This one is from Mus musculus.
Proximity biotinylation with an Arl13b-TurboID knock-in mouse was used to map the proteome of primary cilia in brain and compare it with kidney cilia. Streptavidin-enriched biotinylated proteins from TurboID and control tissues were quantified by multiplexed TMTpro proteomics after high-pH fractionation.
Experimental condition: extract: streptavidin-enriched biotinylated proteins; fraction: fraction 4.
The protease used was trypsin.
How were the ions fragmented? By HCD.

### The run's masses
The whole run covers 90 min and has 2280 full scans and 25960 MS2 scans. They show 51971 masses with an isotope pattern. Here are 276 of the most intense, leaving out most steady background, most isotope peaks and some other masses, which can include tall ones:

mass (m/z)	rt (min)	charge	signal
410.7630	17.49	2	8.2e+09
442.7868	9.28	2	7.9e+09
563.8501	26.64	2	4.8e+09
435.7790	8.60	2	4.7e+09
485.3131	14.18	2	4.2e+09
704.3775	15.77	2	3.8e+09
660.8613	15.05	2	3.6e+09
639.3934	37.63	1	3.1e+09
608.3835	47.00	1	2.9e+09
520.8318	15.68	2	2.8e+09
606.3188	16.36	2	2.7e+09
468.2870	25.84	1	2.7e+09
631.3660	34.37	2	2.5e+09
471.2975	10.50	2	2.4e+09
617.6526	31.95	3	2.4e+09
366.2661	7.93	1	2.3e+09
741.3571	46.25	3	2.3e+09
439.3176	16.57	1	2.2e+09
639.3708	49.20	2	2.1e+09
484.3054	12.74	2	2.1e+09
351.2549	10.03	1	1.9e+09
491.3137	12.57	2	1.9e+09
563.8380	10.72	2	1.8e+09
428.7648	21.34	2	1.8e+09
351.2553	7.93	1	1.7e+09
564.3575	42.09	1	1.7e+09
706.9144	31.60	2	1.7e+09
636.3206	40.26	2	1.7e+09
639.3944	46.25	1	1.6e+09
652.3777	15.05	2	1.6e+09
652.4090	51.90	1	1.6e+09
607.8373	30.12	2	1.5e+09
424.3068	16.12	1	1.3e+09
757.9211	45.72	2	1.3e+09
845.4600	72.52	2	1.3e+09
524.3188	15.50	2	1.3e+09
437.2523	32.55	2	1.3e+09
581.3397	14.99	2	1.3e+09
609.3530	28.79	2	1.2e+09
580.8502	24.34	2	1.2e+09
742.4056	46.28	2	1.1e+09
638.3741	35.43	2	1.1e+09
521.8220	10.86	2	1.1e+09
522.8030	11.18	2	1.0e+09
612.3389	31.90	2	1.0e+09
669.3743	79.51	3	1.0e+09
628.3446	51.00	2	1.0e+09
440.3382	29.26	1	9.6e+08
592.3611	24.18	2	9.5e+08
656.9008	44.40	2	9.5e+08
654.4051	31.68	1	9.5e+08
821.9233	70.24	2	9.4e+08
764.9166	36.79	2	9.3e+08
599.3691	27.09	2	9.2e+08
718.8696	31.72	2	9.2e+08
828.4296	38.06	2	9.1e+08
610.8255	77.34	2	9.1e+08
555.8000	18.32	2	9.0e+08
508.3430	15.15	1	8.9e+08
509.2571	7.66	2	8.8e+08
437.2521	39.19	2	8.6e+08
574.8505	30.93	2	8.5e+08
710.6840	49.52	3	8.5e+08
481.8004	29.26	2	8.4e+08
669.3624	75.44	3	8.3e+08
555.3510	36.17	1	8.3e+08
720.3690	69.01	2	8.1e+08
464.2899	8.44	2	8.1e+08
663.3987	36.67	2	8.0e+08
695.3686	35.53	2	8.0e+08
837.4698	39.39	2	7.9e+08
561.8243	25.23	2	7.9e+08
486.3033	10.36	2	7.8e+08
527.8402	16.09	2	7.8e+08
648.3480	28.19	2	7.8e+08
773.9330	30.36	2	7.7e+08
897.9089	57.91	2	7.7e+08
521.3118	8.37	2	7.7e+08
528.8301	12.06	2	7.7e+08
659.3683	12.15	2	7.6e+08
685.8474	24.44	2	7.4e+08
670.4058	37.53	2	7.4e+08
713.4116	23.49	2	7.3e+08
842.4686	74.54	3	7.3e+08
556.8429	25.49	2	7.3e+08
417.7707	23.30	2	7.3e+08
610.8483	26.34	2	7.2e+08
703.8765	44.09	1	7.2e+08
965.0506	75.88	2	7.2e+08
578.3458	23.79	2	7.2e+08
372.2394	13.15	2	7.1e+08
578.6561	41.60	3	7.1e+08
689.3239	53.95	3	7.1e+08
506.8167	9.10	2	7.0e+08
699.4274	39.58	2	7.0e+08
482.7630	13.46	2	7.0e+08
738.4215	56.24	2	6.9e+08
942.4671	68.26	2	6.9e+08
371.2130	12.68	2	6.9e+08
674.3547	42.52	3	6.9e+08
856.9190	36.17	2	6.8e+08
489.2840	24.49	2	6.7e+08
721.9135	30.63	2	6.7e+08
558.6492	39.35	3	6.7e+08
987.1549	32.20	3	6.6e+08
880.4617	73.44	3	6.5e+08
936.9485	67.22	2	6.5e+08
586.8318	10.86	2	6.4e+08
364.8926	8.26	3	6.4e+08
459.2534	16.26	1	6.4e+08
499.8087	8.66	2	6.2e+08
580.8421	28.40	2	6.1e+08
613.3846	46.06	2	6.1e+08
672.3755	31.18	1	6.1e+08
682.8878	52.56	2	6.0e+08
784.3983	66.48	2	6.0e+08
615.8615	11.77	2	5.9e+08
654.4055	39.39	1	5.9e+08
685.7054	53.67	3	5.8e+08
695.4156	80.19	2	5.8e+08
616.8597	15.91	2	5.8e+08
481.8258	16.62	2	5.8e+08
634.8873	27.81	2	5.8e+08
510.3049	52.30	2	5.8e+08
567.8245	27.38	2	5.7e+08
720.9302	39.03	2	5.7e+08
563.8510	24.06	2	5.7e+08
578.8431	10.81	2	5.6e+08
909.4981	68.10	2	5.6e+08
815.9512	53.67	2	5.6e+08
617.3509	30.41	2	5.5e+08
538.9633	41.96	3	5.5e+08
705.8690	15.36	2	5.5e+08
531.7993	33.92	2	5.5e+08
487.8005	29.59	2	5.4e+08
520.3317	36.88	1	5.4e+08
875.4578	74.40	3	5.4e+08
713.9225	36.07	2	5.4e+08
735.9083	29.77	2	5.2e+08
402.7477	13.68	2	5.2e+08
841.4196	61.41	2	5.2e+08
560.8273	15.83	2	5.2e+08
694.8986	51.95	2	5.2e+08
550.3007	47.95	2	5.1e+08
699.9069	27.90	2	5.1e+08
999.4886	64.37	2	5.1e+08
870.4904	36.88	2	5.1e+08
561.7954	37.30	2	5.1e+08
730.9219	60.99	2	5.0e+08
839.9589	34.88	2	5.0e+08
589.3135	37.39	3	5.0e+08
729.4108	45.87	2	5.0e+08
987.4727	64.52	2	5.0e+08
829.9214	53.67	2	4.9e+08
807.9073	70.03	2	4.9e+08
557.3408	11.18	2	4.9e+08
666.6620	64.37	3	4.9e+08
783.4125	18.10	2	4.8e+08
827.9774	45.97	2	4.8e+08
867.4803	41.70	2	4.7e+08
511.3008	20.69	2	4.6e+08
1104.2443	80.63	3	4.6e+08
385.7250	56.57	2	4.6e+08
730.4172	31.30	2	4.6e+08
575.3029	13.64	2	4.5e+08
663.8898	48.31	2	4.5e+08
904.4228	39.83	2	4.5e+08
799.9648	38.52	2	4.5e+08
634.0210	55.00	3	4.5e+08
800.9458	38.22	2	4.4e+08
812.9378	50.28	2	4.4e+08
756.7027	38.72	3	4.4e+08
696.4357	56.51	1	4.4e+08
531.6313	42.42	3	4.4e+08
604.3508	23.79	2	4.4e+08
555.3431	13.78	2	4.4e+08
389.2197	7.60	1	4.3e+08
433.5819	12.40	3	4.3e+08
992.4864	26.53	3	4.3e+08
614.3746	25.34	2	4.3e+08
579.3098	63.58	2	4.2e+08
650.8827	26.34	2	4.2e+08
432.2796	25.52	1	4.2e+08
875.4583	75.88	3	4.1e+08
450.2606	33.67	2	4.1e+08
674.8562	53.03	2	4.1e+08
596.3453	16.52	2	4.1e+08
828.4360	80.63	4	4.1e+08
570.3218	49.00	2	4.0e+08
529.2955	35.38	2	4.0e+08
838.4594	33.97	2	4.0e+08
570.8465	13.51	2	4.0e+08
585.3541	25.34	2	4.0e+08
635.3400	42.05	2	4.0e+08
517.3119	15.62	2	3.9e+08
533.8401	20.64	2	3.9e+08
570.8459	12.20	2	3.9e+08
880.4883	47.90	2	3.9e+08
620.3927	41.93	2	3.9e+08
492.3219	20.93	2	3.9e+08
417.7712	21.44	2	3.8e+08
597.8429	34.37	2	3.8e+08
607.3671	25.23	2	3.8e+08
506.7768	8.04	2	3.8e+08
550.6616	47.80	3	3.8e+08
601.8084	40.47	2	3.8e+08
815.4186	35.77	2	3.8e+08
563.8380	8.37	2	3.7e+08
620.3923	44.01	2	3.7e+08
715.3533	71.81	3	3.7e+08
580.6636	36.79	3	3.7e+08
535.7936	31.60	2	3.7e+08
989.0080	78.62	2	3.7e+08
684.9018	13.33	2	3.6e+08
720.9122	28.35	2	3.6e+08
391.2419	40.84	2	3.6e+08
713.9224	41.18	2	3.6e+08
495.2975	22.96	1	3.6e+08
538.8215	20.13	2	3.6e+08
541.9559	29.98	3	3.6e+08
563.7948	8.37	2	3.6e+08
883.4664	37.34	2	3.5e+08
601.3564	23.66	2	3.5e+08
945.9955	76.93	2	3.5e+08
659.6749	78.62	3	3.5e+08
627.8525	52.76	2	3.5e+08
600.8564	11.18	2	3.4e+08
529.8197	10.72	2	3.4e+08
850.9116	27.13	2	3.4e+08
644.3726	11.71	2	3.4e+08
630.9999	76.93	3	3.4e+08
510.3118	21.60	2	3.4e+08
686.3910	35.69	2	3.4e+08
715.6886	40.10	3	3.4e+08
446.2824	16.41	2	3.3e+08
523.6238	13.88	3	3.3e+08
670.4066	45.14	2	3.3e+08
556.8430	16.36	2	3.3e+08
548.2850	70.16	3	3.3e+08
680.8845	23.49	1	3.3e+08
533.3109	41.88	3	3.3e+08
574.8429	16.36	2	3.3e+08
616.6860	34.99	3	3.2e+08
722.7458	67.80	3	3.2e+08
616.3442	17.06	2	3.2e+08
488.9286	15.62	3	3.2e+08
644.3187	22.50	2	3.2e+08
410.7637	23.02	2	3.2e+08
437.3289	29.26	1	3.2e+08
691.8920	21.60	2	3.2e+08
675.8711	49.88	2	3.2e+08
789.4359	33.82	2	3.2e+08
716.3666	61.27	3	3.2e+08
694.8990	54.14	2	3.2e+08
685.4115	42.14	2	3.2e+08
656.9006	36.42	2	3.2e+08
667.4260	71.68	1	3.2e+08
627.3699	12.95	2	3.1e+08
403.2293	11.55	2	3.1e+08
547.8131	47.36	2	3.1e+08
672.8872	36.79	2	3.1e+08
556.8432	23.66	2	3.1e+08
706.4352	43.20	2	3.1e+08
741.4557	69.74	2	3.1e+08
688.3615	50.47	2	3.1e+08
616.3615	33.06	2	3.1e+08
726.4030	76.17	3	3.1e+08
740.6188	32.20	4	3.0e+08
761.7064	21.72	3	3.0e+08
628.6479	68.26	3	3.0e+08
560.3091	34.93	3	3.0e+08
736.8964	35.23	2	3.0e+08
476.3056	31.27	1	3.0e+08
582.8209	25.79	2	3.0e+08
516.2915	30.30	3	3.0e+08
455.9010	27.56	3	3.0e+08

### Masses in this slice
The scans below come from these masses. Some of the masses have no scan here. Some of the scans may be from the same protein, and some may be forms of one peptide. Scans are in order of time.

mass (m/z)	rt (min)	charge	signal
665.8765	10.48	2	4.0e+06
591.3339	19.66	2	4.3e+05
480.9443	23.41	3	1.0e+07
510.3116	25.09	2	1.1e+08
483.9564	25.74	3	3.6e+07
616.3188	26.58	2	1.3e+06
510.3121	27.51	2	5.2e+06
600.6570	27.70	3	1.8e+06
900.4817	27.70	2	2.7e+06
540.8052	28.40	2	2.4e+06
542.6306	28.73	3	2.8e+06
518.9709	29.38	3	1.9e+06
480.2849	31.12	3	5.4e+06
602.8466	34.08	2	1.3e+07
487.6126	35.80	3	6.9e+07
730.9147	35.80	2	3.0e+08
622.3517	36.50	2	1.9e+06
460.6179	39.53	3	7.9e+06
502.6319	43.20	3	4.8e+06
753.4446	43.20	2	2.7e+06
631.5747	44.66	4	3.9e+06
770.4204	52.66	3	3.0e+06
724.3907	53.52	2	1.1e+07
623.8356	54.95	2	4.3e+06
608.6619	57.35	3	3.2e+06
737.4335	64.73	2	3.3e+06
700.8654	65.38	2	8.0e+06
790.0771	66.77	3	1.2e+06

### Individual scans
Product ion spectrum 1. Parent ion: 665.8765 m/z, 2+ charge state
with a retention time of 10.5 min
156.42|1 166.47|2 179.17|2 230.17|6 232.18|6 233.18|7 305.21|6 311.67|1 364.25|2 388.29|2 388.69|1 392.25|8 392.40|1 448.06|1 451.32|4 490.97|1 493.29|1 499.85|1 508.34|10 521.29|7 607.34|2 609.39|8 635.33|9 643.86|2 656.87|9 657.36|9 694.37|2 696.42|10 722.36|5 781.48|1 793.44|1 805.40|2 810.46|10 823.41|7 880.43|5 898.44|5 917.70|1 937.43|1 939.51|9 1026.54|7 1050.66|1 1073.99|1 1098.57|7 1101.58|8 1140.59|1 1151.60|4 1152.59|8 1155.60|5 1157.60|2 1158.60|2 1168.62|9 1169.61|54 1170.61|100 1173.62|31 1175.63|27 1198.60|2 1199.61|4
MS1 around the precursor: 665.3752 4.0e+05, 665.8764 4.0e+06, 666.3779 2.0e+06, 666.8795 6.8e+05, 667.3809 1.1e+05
Call: [+304.2071]-SENSTGK[+304.2071]
Confidence: confident
Could also be: none close
Fragment matches:
- whole tag, 305.21
- a1, 364.25
- b1, 392.25
- y1, 451.32
- a2, 493.29
- y2, 508.34
- b2, 521.29
- a3, 607.34
- y3, 609.39
- b3, 635.33
- precursor-H2O++, 656.87
- precursor-NH3++, 657.36
- a4, 694.37
- y4, 696.42
- b4, 722.36
- y5-NH3, 793.44
- b5-H2O, 805.40
- y5, 810.46
- b5, 823.41
- b6, 880.43
- y6, 939.51

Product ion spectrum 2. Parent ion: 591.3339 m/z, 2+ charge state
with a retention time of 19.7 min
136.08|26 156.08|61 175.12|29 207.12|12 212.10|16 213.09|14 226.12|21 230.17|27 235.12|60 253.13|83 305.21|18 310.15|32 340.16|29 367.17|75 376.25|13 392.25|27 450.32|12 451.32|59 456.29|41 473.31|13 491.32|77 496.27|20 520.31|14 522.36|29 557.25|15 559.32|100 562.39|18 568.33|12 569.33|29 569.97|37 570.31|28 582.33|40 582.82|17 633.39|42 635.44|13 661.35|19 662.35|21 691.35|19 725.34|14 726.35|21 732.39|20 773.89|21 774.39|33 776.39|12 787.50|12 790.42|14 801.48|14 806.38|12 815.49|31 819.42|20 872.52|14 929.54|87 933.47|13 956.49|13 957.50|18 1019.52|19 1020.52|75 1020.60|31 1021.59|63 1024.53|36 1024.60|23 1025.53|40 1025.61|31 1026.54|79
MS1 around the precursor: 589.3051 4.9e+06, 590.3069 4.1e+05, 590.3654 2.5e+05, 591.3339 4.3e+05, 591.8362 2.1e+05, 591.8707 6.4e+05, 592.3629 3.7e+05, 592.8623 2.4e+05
Call: [+304.2071]-SVVPQGGPH
Confidence: confident
Could also be: none close
Fragment matches:
- y1, 156.08
- internal GGP, 212.10
- y2-H2O, 235.12
- y2, 253.13
- whole tag, 305.21
- y3, 310.15
- internal PQGG, 340.16
- y4, 367.17
- b1, 392.25
- b2-H2O, 473.31
- b2, 491.32
- a3, 562.39
- precursor-H2O++, 582.33
- precursor-NH3++, 582.82
- y7, 691.35
- a5, 787.50
- y8, 790.42
- b5, 815.49
- b6, 872.52
- b7, 929.54

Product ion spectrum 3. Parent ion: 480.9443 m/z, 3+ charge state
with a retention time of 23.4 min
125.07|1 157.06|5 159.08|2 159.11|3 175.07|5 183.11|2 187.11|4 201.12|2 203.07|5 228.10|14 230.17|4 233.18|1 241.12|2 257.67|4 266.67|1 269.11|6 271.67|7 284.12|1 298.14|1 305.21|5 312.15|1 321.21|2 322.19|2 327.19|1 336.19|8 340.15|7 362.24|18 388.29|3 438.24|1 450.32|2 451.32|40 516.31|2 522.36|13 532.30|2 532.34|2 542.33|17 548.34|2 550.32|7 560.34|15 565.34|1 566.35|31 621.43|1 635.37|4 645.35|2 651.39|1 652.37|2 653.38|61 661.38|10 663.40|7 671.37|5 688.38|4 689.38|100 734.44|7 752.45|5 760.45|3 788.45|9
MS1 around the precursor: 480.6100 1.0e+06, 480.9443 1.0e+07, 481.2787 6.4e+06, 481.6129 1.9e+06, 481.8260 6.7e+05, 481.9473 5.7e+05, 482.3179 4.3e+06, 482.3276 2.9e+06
Call: [+304.2071]-GPTEVSDK[+304.2071]
Confidence: confident
Could also be: none close
Fragment matches:
- internal VS-CO, 159.11
- internal SD-CO, 175.07
- internal VS, 187.11
- internal SD, 203.07
- whole tag, 305.21
- y3++, 327.19
- b1, 362.24
- y1, 451.32
- a3, 532.34
- b3-H2O, 542.33
- y2-H2O, 548.34
- b3, 560.34
- y2, 566.35
- y3-H2O, 635.37
- y3, 653.38
- a4, 661.38
- b4-H2O, 671.37
- b4, 689.38
- y4-H2O, 734.44
- y4, 752.45
- a5, 760.45
- b5, 788.45

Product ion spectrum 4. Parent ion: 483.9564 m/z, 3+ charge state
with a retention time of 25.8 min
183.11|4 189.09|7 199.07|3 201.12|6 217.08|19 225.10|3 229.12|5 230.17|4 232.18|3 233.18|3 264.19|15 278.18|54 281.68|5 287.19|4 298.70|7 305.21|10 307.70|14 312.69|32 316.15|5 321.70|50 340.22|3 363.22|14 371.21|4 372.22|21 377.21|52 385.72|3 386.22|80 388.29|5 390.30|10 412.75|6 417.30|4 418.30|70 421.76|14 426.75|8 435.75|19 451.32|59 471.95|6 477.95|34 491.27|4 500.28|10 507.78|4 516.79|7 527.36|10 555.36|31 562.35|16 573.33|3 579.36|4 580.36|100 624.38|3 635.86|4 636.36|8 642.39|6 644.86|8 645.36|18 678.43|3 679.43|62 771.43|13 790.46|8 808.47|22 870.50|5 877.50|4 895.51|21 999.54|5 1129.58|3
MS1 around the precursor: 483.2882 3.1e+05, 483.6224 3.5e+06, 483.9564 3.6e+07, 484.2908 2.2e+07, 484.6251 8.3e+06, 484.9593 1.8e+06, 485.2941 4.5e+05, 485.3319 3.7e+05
Call: [+304.2071]-LHSEVEK[+304.2071]
Confidence: confident
Could also be: none close
Fragment matches:
- internal SE-CO, 189.09
- internal SE-H2O, 199.07
- internal EV-CO, 201.12
- internal SE, 217.08
- internal HS, 225.10
- internal EV, 229.12
- b2++, 278.18
- y2-H2O++, 281.68
- whole tag, 305.21
- b3-H2O++, 312.69
- internal SEV, 316.15
- b3++, 321.70
- y3++, 340.22
- b4-H2O++, 377.21
- b4++, 386.22
- a1, 390.30
- b1, 418.30
- b5-H2O++, 426.75
- b5++, 435.75
- y1, 451.32
- precursor-H2O+++, 477.95
- b6-H2O++, 491.27
- b6++, 500.28
- y6-H2O++, 507.78
- y6++, 516.79
- a2, 527.36
- b2, 555.36
- y2-H2O, 562.35
- y2, 580.36
- b3-H2O, 624.38
- b3, 642.39
- y3, 679.43
- b4, 771.43
- y4-H2O, 790.46
- y4, 808.47
- b5, 870.50
- y5-H2O, 877.50
- y5, 895.51
- b6, 999.54

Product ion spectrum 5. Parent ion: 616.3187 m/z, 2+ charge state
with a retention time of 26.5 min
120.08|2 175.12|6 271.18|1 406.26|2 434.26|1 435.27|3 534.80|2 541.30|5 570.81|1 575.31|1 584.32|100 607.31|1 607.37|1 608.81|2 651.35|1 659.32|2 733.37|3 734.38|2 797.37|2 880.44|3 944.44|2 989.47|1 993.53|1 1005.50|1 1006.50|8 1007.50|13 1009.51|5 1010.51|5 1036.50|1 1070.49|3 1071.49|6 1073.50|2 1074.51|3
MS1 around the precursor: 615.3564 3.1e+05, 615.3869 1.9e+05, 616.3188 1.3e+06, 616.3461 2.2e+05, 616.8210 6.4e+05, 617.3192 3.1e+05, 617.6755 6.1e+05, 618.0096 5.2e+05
Call: [+304.2071]-EM[+15.9949]SEFIR
Confidence: probable
Could also be: none close
Fragment matches:
- F immonium, 120.08
- y1, 175.12
- y2-NH3, 271.18
- a1, 406.26
- b1, 434.26
- y3, 435.27
- precursor-CH4SO++, 584.32
- precursor-H2O++, 607.31
- y5, 651.35
- b4-CH4SO, 733.37
- y6-CH4SO, 734.38
- b4, 797.37
- b5-CH4SO, 880.44
- b5, 944.44
- b6-CH4SO, 993.53

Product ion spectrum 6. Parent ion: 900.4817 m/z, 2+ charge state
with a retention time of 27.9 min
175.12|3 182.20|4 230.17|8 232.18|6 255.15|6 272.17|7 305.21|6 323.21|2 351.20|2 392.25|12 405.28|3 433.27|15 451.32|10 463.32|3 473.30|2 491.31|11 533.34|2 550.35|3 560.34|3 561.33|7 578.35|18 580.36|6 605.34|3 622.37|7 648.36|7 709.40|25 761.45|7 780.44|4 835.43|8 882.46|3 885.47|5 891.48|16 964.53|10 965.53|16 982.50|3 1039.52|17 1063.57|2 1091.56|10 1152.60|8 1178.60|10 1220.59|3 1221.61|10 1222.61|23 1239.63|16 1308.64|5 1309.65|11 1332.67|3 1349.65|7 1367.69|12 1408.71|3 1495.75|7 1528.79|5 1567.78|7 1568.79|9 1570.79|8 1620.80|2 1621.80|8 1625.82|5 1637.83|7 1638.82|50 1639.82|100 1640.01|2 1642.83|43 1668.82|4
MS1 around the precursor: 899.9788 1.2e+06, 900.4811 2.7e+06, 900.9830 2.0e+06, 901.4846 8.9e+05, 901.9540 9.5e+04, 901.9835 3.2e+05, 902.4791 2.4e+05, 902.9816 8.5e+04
Call: [+304.2071]-QQSLGGSESPGPVPR
Confidence: confident
Could also be: none close
Fragment matches:
- y1, 175.12
- y2-NH3, 255.15
- y2, 272.17
- whole tag, 305.21
- internal PGPV, 351.20
- a1, 405.28
- b1, 433.27
- a2, 533.34
- b2, 561.33
- y6-NH3, 605.34
- y6, 622.37
- b3, 648.36
- y7, 709.40
- b4, 761.45
- precursor-H2O++, 891.48
- y10, 982.50
- y11, 1039.52
- a8, 1063.57
- b8, 1091.56
- y12, 1152.60
- b9, 1178.60
- y13-NH3, 1222.61
- y13, 1239.63
- b11, 1332.67
- y14, 1367.69
- b13, 1528.79

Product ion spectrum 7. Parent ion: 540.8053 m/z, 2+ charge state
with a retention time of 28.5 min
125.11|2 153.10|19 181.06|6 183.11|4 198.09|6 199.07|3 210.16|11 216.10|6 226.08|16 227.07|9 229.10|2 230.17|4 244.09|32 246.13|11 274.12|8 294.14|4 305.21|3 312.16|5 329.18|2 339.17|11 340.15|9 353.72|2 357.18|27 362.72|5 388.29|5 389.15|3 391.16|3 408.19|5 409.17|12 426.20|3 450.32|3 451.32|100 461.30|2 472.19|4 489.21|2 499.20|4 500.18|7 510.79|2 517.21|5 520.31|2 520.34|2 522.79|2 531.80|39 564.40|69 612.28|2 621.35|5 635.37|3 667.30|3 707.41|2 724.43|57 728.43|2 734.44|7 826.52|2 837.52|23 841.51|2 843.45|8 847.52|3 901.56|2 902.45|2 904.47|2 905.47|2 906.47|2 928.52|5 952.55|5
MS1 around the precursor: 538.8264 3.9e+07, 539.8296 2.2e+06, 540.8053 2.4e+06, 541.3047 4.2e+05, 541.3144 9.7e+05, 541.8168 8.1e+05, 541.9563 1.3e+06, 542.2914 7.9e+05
Call: QDMAALK[+304.2071]
Confidence: probable
Could also be: none close
Fragment matches:
- a2, 216.10
- b2-H2O, 226.08
- b2-NH3, 227.07
- b2, 244.09
- internal MAA, 274.12
- whole tag, 305.21
- internal DMAA, 389.15
- y1, 451.32
- a5, 489.21
- b5-H2O, 499.20
- b5-NH3, 500.18
- b5, 517.21
- precursor-H2O++, 531.80
- y2, 564.40
- b6-H2O, 612.28
- y5, 837.52
- y6, 952.55

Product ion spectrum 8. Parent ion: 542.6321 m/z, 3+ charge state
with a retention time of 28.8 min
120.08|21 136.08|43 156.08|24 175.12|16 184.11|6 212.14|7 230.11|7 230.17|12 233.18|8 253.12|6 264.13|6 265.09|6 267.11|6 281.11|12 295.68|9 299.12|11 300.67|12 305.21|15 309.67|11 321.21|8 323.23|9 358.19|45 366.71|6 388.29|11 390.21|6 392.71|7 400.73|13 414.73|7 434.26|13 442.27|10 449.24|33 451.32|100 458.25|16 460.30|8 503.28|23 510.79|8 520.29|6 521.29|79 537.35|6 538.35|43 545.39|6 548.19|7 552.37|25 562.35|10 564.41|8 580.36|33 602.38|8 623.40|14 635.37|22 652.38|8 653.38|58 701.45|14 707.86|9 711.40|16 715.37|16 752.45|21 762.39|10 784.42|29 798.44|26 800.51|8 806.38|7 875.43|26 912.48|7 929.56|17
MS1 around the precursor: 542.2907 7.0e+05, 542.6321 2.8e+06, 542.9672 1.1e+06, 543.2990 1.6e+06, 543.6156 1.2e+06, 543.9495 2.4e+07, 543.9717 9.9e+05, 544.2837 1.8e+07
Call: [+304.2071]-HTGDISMEK[+304.2071]
Confidence: confident
Could also be: none close
Fragment matches:
- whole tag, 305.21
- b4++, 358.19
- b5++, 414.73
- b1, 442.27
- b6-H2O++, 449.24
- y1, 451.32
- b6++, 458.25
- y2-H2O, 562.35
- y2, 580.36
- y3, 711.40
- b4, 715.37
- y4, 798.44

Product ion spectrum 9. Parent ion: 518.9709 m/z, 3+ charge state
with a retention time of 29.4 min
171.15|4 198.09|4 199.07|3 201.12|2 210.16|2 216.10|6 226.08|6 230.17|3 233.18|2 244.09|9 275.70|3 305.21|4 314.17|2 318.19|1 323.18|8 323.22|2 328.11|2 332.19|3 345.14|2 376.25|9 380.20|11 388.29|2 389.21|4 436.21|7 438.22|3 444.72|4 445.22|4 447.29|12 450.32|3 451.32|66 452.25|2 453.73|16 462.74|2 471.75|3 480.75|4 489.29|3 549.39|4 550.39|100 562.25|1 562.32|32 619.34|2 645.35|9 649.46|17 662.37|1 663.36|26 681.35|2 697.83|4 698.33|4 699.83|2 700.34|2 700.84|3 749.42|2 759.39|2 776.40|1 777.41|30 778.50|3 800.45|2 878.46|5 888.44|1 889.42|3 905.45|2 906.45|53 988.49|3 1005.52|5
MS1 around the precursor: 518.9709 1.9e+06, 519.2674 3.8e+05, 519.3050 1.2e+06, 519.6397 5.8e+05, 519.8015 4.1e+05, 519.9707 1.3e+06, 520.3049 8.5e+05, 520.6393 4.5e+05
Call: [+304.2071]-AADTNEVVK[+304.2071]
Confidence: confident
Could also be: none close
Fragment matches:
- internal TN-H2O, 198.09
- internal TN, 216.10
- internal NE-H2O, 226.08
- internal NE, 244.09
- y2++, 275.70
- whole tag, 305.21
- internal TNE, 345.14
- b1, 376.25
- b2, 447.29
- y1, 451.32
- y2, 550.39
- b3, 562.32
- b4-H2O, 645.35
- y3, 649.46
- b4, 663.36
- a5, 749.42
- b5-H2O, 759.39
- b5, 777.41
- y4, 778.50
- a6, 878.46
- b6-H2O, 888.44
- b6-NH3, 889.42
- b6, 906.45
- b7-NH3, 988.49
- b7, 1005.52

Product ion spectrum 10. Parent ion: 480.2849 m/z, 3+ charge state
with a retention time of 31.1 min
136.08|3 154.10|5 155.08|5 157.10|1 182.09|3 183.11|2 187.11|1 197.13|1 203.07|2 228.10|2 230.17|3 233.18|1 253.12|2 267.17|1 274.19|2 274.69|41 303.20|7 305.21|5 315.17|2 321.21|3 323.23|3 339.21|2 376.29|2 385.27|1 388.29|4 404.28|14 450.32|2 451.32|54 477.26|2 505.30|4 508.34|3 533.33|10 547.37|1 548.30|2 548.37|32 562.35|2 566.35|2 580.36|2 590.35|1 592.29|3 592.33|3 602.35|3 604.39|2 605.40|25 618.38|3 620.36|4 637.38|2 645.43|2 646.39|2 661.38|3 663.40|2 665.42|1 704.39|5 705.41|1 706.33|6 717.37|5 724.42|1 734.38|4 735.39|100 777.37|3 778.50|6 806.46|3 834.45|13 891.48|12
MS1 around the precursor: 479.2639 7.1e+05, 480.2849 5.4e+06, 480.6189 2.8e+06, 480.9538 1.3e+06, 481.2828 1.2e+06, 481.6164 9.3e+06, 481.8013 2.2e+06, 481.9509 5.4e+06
Call: [+304.2071]-VESDVGPK[+304.2071]
Confidence: confident
Could also be: none close
Fragment matches:
- internal GP, 155.08
- internal VG, 157.10
- internal SD, 203.07
- y2++, 274.69
- y3++, 303.20
- whole tag, 305.21
- a1, 376.29
- b1, 404.28
- y1, 451.32
- b2, 533.33
- y2, 548.37
- b3-H2O, 602.35
- y3, 605.40
- b3, 620.36
- b4-H2O, 717.37
- b4, 735.39
- a5, 806.46
- b5, 834.45
- b6, 891.48

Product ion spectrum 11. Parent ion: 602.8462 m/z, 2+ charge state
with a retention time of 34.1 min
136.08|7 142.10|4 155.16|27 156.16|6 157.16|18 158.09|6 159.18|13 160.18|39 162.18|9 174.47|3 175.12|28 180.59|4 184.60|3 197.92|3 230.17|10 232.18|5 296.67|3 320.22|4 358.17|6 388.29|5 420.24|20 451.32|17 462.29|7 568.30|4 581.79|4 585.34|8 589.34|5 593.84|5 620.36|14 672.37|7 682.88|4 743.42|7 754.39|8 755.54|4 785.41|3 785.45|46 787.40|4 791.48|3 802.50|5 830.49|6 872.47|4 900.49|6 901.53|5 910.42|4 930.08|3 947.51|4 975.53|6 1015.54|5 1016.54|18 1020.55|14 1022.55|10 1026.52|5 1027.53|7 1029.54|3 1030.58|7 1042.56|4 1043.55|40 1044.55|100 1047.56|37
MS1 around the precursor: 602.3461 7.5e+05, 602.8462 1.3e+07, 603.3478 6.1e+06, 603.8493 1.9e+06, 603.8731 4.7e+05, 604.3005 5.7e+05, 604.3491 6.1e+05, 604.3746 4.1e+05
Call: [+304.2071]-DLSPIAER
Confidence: confident
Could also be: none close
Fragment matches:
- y1-NH3, 158.09
- y1, 175.12
- y3-NH3, 358.17
- b1, 420.24
- y5-NH3, 568.30
- y5, 585.34
- precursor-H2O++, 593.84
- b3, 620.36
- y6, 672.37
- y7, 785.45
- a5, 802.50
- b5, 830.49
- b6, 901.53

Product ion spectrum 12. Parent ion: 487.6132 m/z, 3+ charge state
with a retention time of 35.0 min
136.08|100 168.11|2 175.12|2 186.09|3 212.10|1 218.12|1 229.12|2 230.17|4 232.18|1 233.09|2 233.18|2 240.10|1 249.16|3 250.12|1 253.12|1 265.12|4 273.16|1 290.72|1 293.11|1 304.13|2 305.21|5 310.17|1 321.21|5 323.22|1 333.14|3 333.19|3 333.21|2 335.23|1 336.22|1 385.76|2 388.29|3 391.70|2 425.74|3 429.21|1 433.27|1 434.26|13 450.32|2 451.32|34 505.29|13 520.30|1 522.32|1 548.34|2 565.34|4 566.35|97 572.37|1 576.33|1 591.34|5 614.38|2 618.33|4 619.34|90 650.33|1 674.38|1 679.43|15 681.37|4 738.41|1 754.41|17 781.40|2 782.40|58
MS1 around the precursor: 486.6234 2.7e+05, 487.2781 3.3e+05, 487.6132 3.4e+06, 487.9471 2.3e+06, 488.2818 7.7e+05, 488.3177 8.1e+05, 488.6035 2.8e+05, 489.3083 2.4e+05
Call: [+304.2071]-EANYIDK[+304.2071]
Confidence: confident
Could also be: none close
Fragment matches:
- Y immonium, 136.08
- internal AN, 186.09
- internal ID, 229.12
- whole tag, 305.21
- b1, 434.26
- y1, 451.32
- b2, 505.29
- y2-H2O, 548.34
- y2, 566.35
- a3, 591.34
- b3, 619.34
- y3, 679.43
- a4, 754.41
- b4, 782.40

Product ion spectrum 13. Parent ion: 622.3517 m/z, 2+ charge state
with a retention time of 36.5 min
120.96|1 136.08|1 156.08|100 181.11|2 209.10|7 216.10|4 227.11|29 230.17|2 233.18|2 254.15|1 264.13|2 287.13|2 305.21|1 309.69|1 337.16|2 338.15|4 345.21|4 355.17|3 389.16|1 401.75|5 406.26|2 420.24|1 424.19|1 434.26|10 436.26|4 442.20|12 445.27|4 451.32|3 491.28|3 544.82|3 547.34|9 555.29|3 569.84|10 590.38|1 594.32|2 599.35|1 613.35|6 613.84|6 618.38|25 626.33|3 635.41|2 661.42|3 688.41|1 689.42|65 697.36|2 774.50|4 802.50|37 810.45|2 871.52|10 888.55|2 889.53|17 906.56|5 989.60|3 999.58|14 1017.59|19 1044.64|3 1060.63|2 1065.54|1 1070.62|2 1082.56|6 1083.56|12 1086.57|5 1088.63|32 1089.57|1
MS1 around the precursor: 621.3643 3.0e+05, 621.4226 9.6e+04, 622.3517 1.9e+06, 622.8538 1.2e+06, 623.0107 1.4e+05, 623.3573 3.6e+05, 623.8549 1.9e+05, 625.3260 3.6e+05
Call: [+304.2071]-ELAAISQAH
Confidence: confident
Could also be: none close
Fragment matches:
- y1, 156.08
- y2-H2O, 209.10
- internal SQ, 216.10
- y2, 227.11
- internal SQA, 287.13
- whole tag, 305.21
- y3-H2O, 337.16
- y3-NH3, 338.15
- y3, 355.17
- a1, 406.26
- y4-H2O, 424.19
- b1, 434.26
- y4, 442.20
- b2, 547.34
- y5, 555.29
- a3, 590.38
- precursor-H2O++, 613.35
- precursor-NH3++, 613.84
- b3, 618.38
- y6, 626.33
- a4, 661.42
- b4, 689.42
- y7, 697.36
- a5, 774.50
- b5, 802.50
- y8, 810.45
- b6-H2O, 871.52
- b6, 889.53
- a7, 989.60
- b7-H2O, 999.58
- b7, 1017.59
- a8, 1060.63
- b8-H2O, 1070.62
- b8, 1088.63

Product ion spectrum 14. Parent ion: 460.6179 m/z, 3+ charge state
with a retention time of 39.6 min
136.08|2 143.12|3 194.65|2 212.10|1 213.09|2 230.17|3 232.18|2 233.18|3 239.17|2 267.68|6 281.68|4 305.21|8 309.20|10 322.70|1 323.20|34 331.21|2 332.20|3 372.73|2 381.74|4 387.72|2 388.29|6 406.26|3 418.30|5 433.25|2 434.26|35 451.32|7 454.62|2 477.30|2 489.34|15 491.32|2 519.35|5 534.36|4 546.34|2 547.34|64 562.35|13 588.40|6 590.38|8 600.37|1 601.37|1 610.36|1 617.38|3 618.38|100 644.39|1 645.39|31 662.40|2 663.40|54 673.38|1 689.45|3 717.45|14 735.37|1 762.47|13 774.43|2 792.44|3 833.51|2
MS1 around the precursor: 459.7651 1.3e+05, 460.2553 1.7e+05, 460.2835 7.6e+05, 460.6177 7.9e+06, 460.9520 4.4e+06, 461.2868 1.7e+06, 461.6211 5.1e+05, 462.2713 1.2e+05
Call: [+304.2071]-ALEVPDK[+304.2071]
Confidence: likely
Could also be: none close
Fragment matches:
- internal PD, 213.09
- whole tag, 305.21
- y3-H2O++, 323.20
- y3++, 332.20
- y4-H2O++, 372.73
- y4++, 381.74
- y1, 451.32
- precursor-H2O+++, 454.62
- b2, 489.34
- a3, 590.38
- b3-H2O, 600.37
- b3, 618.38
- y3-H2O, 645.39
- y3, 663.40
- a4, 689.45
- b4, 717.45
- y4, 762.47

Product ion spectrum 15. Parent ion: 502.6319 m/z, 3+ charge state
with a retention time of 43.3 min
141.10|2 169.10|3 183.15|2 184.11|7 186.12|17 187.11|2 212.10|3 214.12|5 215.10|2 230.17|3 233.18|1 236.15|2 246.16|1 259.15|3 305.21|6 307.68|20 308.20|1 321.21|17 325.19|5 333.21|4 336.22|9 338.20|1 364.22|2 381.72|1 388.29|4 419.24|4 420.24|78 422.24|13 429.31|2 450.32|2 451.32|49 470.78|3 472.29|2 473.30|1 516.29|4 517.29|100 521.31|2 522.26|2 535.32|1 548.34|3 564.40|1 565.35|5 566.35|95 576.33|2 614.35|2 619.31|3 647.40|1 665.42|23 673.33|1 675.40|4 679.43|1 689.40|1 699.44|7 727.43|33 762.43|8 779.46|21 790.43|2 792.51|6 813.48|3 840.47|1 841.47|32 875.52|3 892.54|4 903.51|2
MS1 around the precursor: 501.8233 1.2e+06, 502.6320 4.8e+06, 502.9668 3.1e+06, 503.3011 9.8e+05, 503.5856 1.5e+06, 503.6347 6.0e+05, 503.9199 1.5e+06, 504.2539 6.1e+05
Call: [+304.2071]-DPPLNVDK[+304.2071]
Confidence: confident
Could also be: none close
Fragment matches:
- internal NV-CO, 186.12
- internal VD-CO, 187.11
- internal NV, 214.12
- internal VD, 215.10
- whole tag, 305.21
- internal PPL, 308.20
- internal PLN, 325.19
- y3++, 333.21
- y4-NH3++, 381.72
- b1, 420.24
- internal PPLN, 422.24
- y1, 451.32
- b2, 517.29
- internal PPLNV, 521.31
- y7-NH3++, 535.32
- y2-H2O, 548.34
- y2, 566.35
- b3, 614.35
- y3-H2O, 647.40
- y3, 665.42
- a4, 699.44
- b4, 727.43
- y4-NH3, 762.43
- y4, 779.46
- a5, 813.48
- b5, 841.47
- y5-NH3, 875.52
- y5, 892.54

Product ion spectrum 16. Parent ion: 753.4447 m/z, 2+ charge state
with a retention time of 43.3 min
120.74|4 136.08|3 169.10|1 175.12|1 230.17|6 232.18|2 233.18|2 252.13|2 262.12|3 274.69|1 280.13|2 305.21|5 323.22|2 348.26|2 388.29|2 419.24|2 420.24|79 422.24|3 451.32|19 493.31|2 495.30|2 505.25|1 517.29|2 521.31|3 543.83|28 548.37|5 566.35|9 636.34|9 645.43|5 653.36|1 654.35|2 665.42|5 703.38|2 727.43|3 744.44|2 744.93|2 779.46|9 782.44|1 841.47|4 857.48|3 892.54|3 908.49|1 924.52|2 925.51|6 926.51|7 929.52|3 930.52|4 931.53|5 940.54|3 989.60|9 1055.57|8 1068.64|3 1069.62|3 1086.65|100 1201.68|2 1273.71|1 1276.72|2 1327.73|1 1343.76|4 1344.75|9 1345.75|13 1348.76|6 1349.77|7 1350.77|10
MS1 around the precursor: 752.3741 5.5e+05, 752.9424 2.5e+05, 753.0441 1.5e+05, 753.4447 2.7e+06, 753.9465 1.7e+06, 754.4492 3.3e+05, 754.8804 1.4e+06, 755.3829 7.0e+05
The same neutral mass as scan 15, at another charge and at about the same time. Recurring here: that scan's b2, b4, b5, y1, y2, y3, y4 and y5.
Call: [+304.2071]-DPPLNVDK[+304.2071]
Confidence: confident
Could also be: none close
Fragment matches:
- whole tag, 305.21
- b1, 420.24
- internal PPLN, 422.24
- y1, 451.32
- y6++, 495.30
- b2, 517.29
- internal PPLNV, 521.31
- y7++, 543.83
- y2, 566.35
- internal PPLNVD, 636.34
- y3, 665.42
- b4, 727.43
- precursor-H2O++, 744.44
- precursor-NH3++, 744.93
- y4, 779.46
- b5, 841.47
- y5, 892.54
- b6, 940.54
- y6, 989.60
- b7, 1055.57
- y7-H2O, 1068.64
- y7-NH3, 1069.62
- y7, 1086.65

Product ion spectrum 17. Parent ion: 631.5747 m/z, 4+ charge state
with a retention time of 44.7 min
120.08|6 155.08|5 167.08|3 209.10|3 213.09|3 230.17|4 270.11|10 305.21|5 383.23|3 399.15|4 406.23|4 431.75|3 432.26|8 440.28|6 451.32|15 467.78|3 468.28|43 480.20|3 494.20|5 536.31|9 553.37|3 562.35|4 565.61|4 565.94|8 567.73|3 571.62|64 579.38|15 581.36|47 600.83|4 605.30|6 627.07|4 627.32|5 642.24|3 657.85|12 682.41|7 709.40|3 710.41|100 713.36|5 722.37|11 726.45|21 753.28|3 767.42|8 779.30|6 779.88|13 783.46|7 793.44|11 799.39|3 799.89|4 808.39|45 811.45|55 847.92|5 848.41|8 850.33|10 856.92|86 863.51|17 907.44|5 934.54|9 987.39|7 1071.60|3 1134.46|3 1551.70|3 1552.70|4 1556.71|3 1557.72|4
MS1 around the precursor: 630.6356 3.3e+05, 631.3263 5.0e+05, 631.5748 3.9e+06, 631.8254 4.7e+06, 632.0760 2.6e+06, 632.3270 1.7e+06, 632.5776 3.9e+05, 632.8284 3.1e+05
Call: [+304.2071]-YLETPGDENEHAHFQK[+304.2071]
Confidence: confident
Could also be: none close
Fragment matches:
- F immonium, 120.08
- internal PG, 155.08
- internal HA, 209.10
- internal PGD, 270.11
- whole tag, 305.21
- internal PGDE, 399.15
- y4++, 432.26
- a1, 440.28
- y1, 451.32
- y5++, 467.78
- b1, 468.28
- y6++, 536.31
- a2, 553.37
- y2-NH3, 562.35
- y12+++, 571.62
- y2, 579.38
- b2, 581.36
- y7++, 600.83
- y13+++, 605.30
- precursor-H2O++++, 627.07
- precursor-NH3++++, 627.32
- internal PGDENE, 642.24
- y8++, 657.85
- a3, 682.41
- b3, 710.41
- y9-H2O++, 713.36
- y9++, 722.37
- y3, 726.45
- y10++, 779.88
- a4, 783.46
- b4-H2O, 793.44
- y11-H2O++, 799.39
- y11-NH3++, 799.89
- y11++, 808.39
- b4, 811.45
- y12-H2O++, 847.92
- y12-NH3++, 848.41
- y12++, 856.92
- y4, 863.51
- y13++, 907.44
- y5, 934.54
- y6, 1071.60

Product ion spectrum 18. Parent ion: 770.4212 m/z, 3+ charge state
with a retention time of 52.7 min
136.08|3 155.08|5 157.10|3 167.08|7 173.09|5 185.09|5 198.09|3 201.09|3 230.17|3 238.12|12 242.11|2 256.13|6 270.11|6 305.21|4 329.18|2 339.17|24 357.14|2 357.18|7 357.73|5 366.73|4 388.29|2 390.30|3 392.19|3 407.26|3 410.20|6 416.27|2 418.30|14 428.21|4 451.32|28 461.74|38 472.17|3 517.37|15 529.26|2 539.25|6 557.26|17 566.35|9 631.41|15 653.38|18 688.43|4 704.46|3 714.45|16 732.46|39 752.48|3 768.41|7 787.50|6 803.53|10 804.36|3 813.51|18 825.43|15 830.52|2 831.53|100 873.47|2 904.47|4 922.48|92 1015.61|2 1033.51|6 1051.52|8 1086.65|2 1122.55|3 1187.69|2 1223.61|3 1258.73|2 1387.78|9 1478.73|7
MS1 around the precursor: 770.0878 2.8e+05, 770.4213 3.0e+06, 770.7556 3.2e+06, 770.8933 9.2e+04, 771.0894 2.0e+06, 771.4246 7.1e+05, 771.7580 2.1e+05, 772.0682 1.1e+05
Call: [+304.2071]-LVNTVPSATAEPGDSDK[+304.2071]
Confidence: confident
Could also be: none close
Fragment matches:
- internal PG, 155.08
- internal PS-CO, 157.10
- internal PS-H2O, 167.08
- internal AT, 173.09
- internal PS, 185.09
- internal AE, 201.09
- internal PSA-H2O, 238.12
- internal PSA, 256.13
- internal PGD, 270.11
- whole tag, 305.21
- internal PGDS, 357.14
- internal PSAT, 357.18
- a1, 390.30
- b1, 418.30
- internal PSATA, 428.21
- y1, 451.32
- y6++, 461.74
- internal PGDSD, 472.17
- b2, 517.37
- internal PSATAE, 557.26
- y2, 566.35
- b3, 631.41
- y3, 653.38
- a4, 704.46
- b4-H2O, 714.45
- b4, 732.46
- y4, 768.41
- a5, 803.53
- b5-H2O, 813.51
- y5, 825.43
- b5, 831.53
- y6-H2O, 904.47
- y6, 922.48
- b7, 1015.61
- y7-H2O, 1033.51
- y7, 1051.52
- b8, 1086.65
- y8, 1122.55
- b9, 1187.69
- y9, 1223.61
- b10, 1258.73
- b11, 1387.78
- y12, 1478.73

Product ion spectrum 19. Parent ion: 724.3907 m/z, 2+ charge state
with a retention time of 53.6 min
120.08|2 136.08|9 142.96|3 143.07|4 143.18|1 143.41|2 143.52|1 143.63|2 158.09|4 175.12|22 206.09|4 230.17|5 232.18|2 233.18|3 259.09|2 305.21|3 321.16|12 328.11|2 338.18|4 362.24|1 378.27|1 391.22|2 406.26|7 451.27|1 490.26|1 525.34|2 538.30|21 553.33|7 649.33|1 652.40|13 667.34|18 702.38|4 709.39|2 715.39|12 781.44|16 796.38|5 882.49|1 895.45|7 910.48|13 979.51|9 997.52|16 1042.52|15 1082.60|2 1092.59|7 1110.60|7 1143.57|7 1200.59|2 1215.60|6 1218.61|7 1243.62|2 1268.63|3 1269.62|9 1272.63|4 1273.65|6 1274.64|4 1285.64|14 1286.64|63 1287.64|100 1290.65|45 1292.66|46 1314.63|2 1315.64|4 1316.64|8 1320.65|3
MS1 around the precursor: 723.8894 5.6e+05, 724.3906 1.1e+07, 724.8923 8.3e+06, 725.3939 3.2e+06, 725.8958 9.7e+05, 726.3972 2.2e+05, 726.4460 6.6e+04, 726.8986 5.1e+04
Call: [+304.2071]-TFVEESIYR
Confidence: confident
Could also be: none close
Fragment matches:
- F immonium, 120.08
- Y immonium, 136.08
- y1-NH3, 158.09
- y1, 175.12
- whole tag, 305.21
- y2-NH3, 321.16
- y2, 338.18
- a1, 378.27
- b1, 406.26
- y3, 451.27
- a2, 525.34
- y4, 538.30
- b2, 553.33
- y5-H2O, 649.33
- b3, 652.40
- y5, 667.34
- precursor-H2O++, 715.39
- b4, 781.44
- y6, 796.38
- a5, 882.49
- y7, 895.45
- b5, 910.48
- b6-H2O, 979.51
- b6, 997.52
- y8, 1042.52
- a7, 1082.60
- b7-H2O, 1092.59
- b7, 1110.60
- b8, 1273.65

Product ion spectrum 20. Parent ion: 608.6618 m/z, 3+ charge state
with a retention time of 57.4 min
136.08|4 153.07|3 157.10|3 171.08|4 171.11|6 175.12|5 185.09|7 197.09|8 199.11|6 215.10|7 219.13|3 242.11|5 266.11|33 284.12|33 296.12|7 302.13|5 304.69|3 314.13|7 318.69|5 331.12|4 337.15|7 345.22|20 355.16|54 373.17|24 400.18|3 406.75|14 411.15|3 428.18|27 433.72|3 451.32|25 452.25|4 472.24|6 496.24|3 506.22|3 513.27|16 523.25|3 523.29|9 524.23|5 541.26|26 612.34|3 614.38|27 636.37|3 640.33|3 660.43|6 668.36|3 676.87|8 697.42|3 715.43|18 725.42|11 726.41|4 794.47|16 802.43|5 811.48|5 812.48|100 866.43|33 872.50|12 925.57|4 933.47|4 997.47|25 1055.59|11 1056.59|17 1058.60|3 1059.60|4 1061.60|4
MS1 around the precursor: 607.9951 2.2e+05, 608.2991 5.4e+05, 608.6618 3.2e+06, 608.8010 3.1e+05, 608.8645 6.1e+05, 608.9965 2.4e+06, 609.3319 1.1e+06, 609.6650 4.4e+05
Call: [+42.0106]-ATSAVPSENLPTYK[+304.2071]
Confidence: confident
Could also be: none close
Fragment matches:
- Y immonium, 136.08
- internal PS-CO, 157.10
- internal AV, 171.11
- internal PS, 185.09
- b2-H2O, 197.09
- internal PT, 199.11
- b2, 215.10
- b3-H2O, 284.12
- internal PSE-H2O, 296.12
- b3, 302.13
- internal PSE, 314.13
- internal SEN, 331.12
- b4-H2O, 355.16
- b4, 373.17
- y4++, 406.75
- internal PSEN, 428.18
- y1, 451.32
- b5, 472.24
- internal PSENL, 541.26
- y2, 614.38
- y9-NH3++, 668.36
- y9++, 676.87
- y3-H2O, 697.42
- y3, 715.43
- y10++, 726.41
- y4-H2O, 794.47
- y4, 812.48
- y5, 925.57

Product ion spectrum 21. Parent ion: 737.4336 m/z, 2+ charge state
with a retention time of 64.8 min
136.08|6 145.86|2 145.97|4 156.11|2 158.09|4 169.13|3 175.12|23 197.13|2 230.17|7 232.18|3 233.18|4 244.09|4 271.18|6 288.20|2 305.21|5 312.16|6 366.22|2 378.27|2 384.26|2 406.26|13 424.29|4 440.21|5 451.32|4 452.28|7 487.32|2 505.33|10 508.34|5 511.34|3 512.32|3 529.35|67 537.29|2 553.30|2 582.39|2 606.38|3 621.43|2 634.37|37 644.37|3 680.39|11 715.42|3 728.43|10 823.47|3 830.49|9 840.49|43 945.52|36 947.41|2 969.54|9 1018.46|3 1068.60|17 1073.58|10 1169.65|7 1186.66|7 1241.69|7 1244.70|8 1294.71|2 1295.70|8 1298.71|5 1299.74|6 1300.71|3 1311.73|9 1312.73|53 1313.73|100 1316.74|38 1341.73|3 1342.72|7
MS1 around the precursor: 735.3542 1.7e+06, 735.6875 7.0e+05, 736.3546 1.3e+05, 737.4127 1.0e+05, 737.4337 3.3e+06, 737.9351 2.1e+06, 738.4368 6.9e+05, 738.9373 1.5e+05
Call: [+304.2071]-TVEPVDQLLR
Confidence: confident
Could also be: none close
Fragment matches:
- y1-NH3, 158.09
- internal PV-CO, 169.13
- y1, 175.12
- internal PV, 197.13
- internal DQ, 244.09
- y2-NH3, 271.18
- y2, 288.20
- whole tag, 305.21
- internal PVD, 312.16
- a1, 378.27
- y3-NH3, 384.26
- b1, 406.26
- internal PVDQ, 440.21
- b2-H2O, 487.32
- b2, 505.33
- y4-H2O, 511.34
- y4-NH3, 512.32
- y4, 529.35
- internal PVDQL, 553.30
- a3, 606.38
- b3, 634.37
- y5, 644.37
- precursor-H2O++, 728.43
- y7-NH3, 823.47
- b5, 830.49
- y7, 840.49
- b6, 945.52
- y8, 969.54
- y9, 1068.60
- b7, 1073.58
- b8, 1186.66
- b9, 1299.74

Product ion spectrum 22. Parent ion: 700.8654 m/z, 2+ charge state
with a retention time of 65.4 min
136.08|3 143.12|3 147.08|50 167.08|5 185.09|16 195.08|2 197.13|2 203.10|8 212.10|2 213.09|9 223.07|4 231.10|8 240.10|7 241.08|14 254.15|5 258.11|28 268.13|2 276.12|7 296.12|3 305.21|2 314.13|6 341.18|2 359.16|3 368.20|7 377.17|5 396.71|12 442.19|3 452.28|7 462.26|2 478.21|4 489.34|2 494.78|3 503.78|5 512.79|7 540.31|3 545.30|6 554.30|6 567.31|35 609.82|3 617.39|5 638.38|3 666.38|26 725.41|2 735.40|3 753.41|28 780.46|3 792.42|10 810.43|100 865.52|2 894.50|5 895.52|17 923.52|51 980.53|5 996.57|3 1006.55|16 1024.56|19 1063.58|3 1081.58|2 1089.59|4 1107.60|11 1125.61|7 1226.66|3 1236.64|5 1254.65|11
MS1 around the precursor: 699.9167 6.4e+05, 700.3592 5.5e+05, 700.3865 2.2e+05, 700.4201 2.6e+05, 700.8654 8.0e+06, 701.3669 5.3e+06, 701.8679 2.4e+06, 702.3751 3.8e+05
Call: [+304.2071]-FDVSGLTTEQ
Confidence: confident
Could also be: none close
Fragment matches:
- y1, 147.08
- internal TT-H2O, 185.09
- internal TT, 203.10
- internal TE-H2O, 213.09
- internal TE, 231.10
- y2-H2O, 258.11
- y2, 276.12
- whole tag, 305.21
- y3-H2O, 359.16
- y3, 377.17
- b1, 452.28
- y4, 478.21
- b2, 567.31
- a3, 638.38
- b3, 666.38
- a4, 725.41
- b4-H2O, 735.40
- b4, 753.41
- b5-H2O, 792.42
- b5, 810.43
- a6, 895.52
- b6, 923.52
- a7, 996.57
- b7-H2O, 1006.55
- b7, 1024.56
- b8-H2O, 1107.60
- b8, 1125.61
- a9, 1226.66
- b9-H2O, 1236.64
- b9, 1254.65

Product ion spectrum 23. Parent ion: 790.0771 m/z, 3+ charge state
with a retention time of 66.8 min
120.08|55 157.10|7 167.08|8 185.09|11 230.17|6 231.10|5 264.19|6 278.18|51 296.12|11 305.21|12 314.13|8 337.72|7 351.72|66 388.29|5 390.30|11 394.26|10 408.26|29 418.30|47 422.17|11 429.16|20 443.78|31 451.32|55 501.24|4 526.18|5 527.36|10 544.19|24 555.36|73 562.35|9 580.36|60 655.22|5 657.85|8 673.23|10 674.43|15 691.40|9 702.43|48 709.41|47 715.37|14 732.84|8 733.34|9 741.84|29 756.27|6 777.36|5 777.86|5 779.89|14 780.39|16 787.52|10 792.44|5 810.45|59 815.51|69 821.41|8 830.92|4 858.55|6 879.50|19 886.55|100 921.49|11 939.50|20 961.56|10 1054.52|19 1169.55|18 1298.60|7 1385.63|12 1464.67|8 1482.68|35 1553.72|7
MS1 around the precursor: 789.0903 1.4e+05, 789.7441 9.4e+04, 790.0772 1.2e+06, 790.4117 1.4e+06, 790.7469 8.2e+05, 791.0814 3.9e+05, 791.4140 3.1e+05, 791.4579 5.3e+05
Call: [+304.2071]-LHFLAPSEDDETEEK[+304.2071]
Confidence: confident
Could also be: none close
Fragment matches:
- F immonium, 120.08
- internal PS-CO, 157.10
- internal PS-H2O, 167.08
- internal PS, 185.09
- internal ET, 231.10
- b2++, 278.18
- internal PSE-H2O, 296.12
- whole tag, 305.21
- internal PSE, 314.13
- b3++, 351.72
- a1, 390.30
- b4++, 408.26
- b1, 418.30
- internal PSED, 429.16
- b5++, 443.78
- y1, 451.32
- a2, 527.36
- internal PSEDD, 544.19
- b2, 555.36
- y2-H2O, 562.35
- y2, 580.36
- b9++, 657.85
- internal PSEDDE, 673.23
- a3, 674.43
- y3-H2O, 691.40
- b3, 702.43
- y3, 709.41
- b10++, 715.37
- y10-H2O++, 732.84
- y10-H2O++ isotope, 733.34
- y10++, 741.84
- y11++, 777.36
- y11++ isotope, 777.86
- b11++, 779.89
- b11++ isotope, 780.39
- a4, 787.52
- y4-H2O, 792.44
- y4, 810.45
- b4, 815.51
- b12-H2O++, 821.41
- a5, 858.55
- b5, 886.55
- y5-H2O, 921.49
- y5, 939.50
- y6, 1054.52
- y7, 1169.55
- y8, 1298.60
- y9, 1385.63
- y10-H2O, 1464.67
- y10, 1482.68
- y11, 1553.72

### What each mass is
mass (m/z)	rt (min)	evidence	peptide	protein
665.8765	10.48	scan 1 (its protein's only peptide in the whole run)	[+304.2071]-SENSTGK[+304.2071]	Coq8a (rests on one peptide)
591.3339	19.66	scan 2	[+304.2071]-SVVPQGGPH	Hspg2
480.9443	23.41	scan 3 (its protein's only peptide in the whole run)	[+304.2071]-GPTEVSDK[+304.2071]	UPF0729 protein C18orf32 homolog (Q91WE4) (rests on one peptide)
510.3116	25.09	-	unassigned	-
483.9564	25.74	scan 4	[+304.2071]-LHSEVEK[+304.2071]	Gas7
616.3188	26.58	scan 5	[+304.2071]-EM[+15.9949]SEFIR	Gas7 (or a close relative)
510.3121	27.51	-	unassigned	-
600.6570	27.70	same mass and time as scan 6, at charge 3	[+304.2071]-QQSLGGSESPGPVPR	Fhip1b
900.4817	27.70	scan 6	[+304.2071]-QQSLGGSESPGPVPR	Fhip1b
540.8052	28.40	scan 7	QDMAALK[+304.2071]	Cars2
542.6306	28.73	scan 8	[+304.2071]-HTGDISMEK[+304.2071]	Pkn1
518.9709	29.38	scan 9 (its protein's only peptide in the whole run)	[+304.2071]-AADTNEVVK[+304.2071]	Inpp5a (rests on one peptide)
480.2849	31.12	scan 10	[+304.2071]-VESDVGPK[+304.2071]	Hspg2
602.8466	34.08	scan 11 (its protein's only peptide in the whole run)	[+304.2071]-DLSPIAER	Kcnab1 (rests on one peptide)
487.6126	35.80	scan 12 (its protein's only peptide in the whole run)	[+304.2071]-EANYIDK[+304.2071]	Cryz (rests on one peptide)
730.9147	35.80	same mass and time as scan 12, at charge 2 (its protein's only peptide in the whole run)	[+304.2071]-EANYIDK[+304.2071]	Cryz (rests on one peptide)
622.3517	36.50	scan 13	[+304.2071]-ELAAISQAH	Fhip1b
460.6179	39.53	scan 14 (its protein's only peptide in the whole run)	[+304.2071]-ALEVPDK[+304.2071] (uncertain)	Rpl7l1, if the peptide is right (rests on one peptide)
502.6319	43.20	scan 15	[+304.2071]-DPPLNVDK[+304.2071]	Mras
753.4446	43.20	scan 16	[+304.2071]-DPPLNVDK[+304.2071]	Mras
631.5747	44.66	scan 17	[+304.2071]-YLETPGDENEHAHFQK[+304.2071]	App
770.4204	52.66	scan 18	[+304.2071]-LVNTVPSATAEPGDSDK[+304.2071]	Cars2
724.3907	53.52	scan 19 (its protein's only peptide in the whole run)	[+304.2071]-TFVEESIYR	Aldh1b1 (rests on one peptide)
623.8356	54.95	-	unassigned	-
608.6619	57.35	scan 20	[+42.0106]-ATSAVPSENLPTYK[+304.2071]	Mras
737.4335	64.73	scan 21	[+304.2071]-TVEPVDQLLR	Gas7
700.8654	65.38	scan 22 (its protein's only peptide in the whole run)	[+304.2071]-FDVSGLTTEQ	Prune1 (rests on one peptide)
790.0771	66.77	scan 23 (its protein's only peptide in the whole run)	[+304.2071]-LHFLAPSEDDETEEK[+304.2071]	Ogfod1 (rests on one peptide)

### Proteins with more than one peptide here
- Scans 2 and 10: 2 peptides of Basement membrane-specific heparan sulfate proteoglycan core protein (Hspg2, E9PZ16). These scans cover residues 1685-1693 and 2118-2125 of its 4383 residues.
- Scans 4, 5 and 21: 3 peptides of Growth arrest-specific protein 7 (Gas7, Q60780). These scans cover residues 181-187, 241-247 and 385-394 of its 421 residues. 1 of the peptides could also come from a close relative.
- Scans 6 and 13: 2 peptides of FHF complex subunit HOOK-interacting protein 1B (Fhip1b, Q3U2I3). These scans cover residues 508-522 and 940-948 of its 975 residues.
- Scans 7 and 18: 2 peptides of Probable cysteine--tRNA ligase, mitochondrial (Cars2, Q8BYM8). These scans cover residues 134-140 and 192-208 of its 551 residues.
- Scans 15, 16 and 20: 2 peptides of Ras-related protein M-Ras (Mras, O08989). These scans cover residues 2-15 and 159-166 of its 208 residues.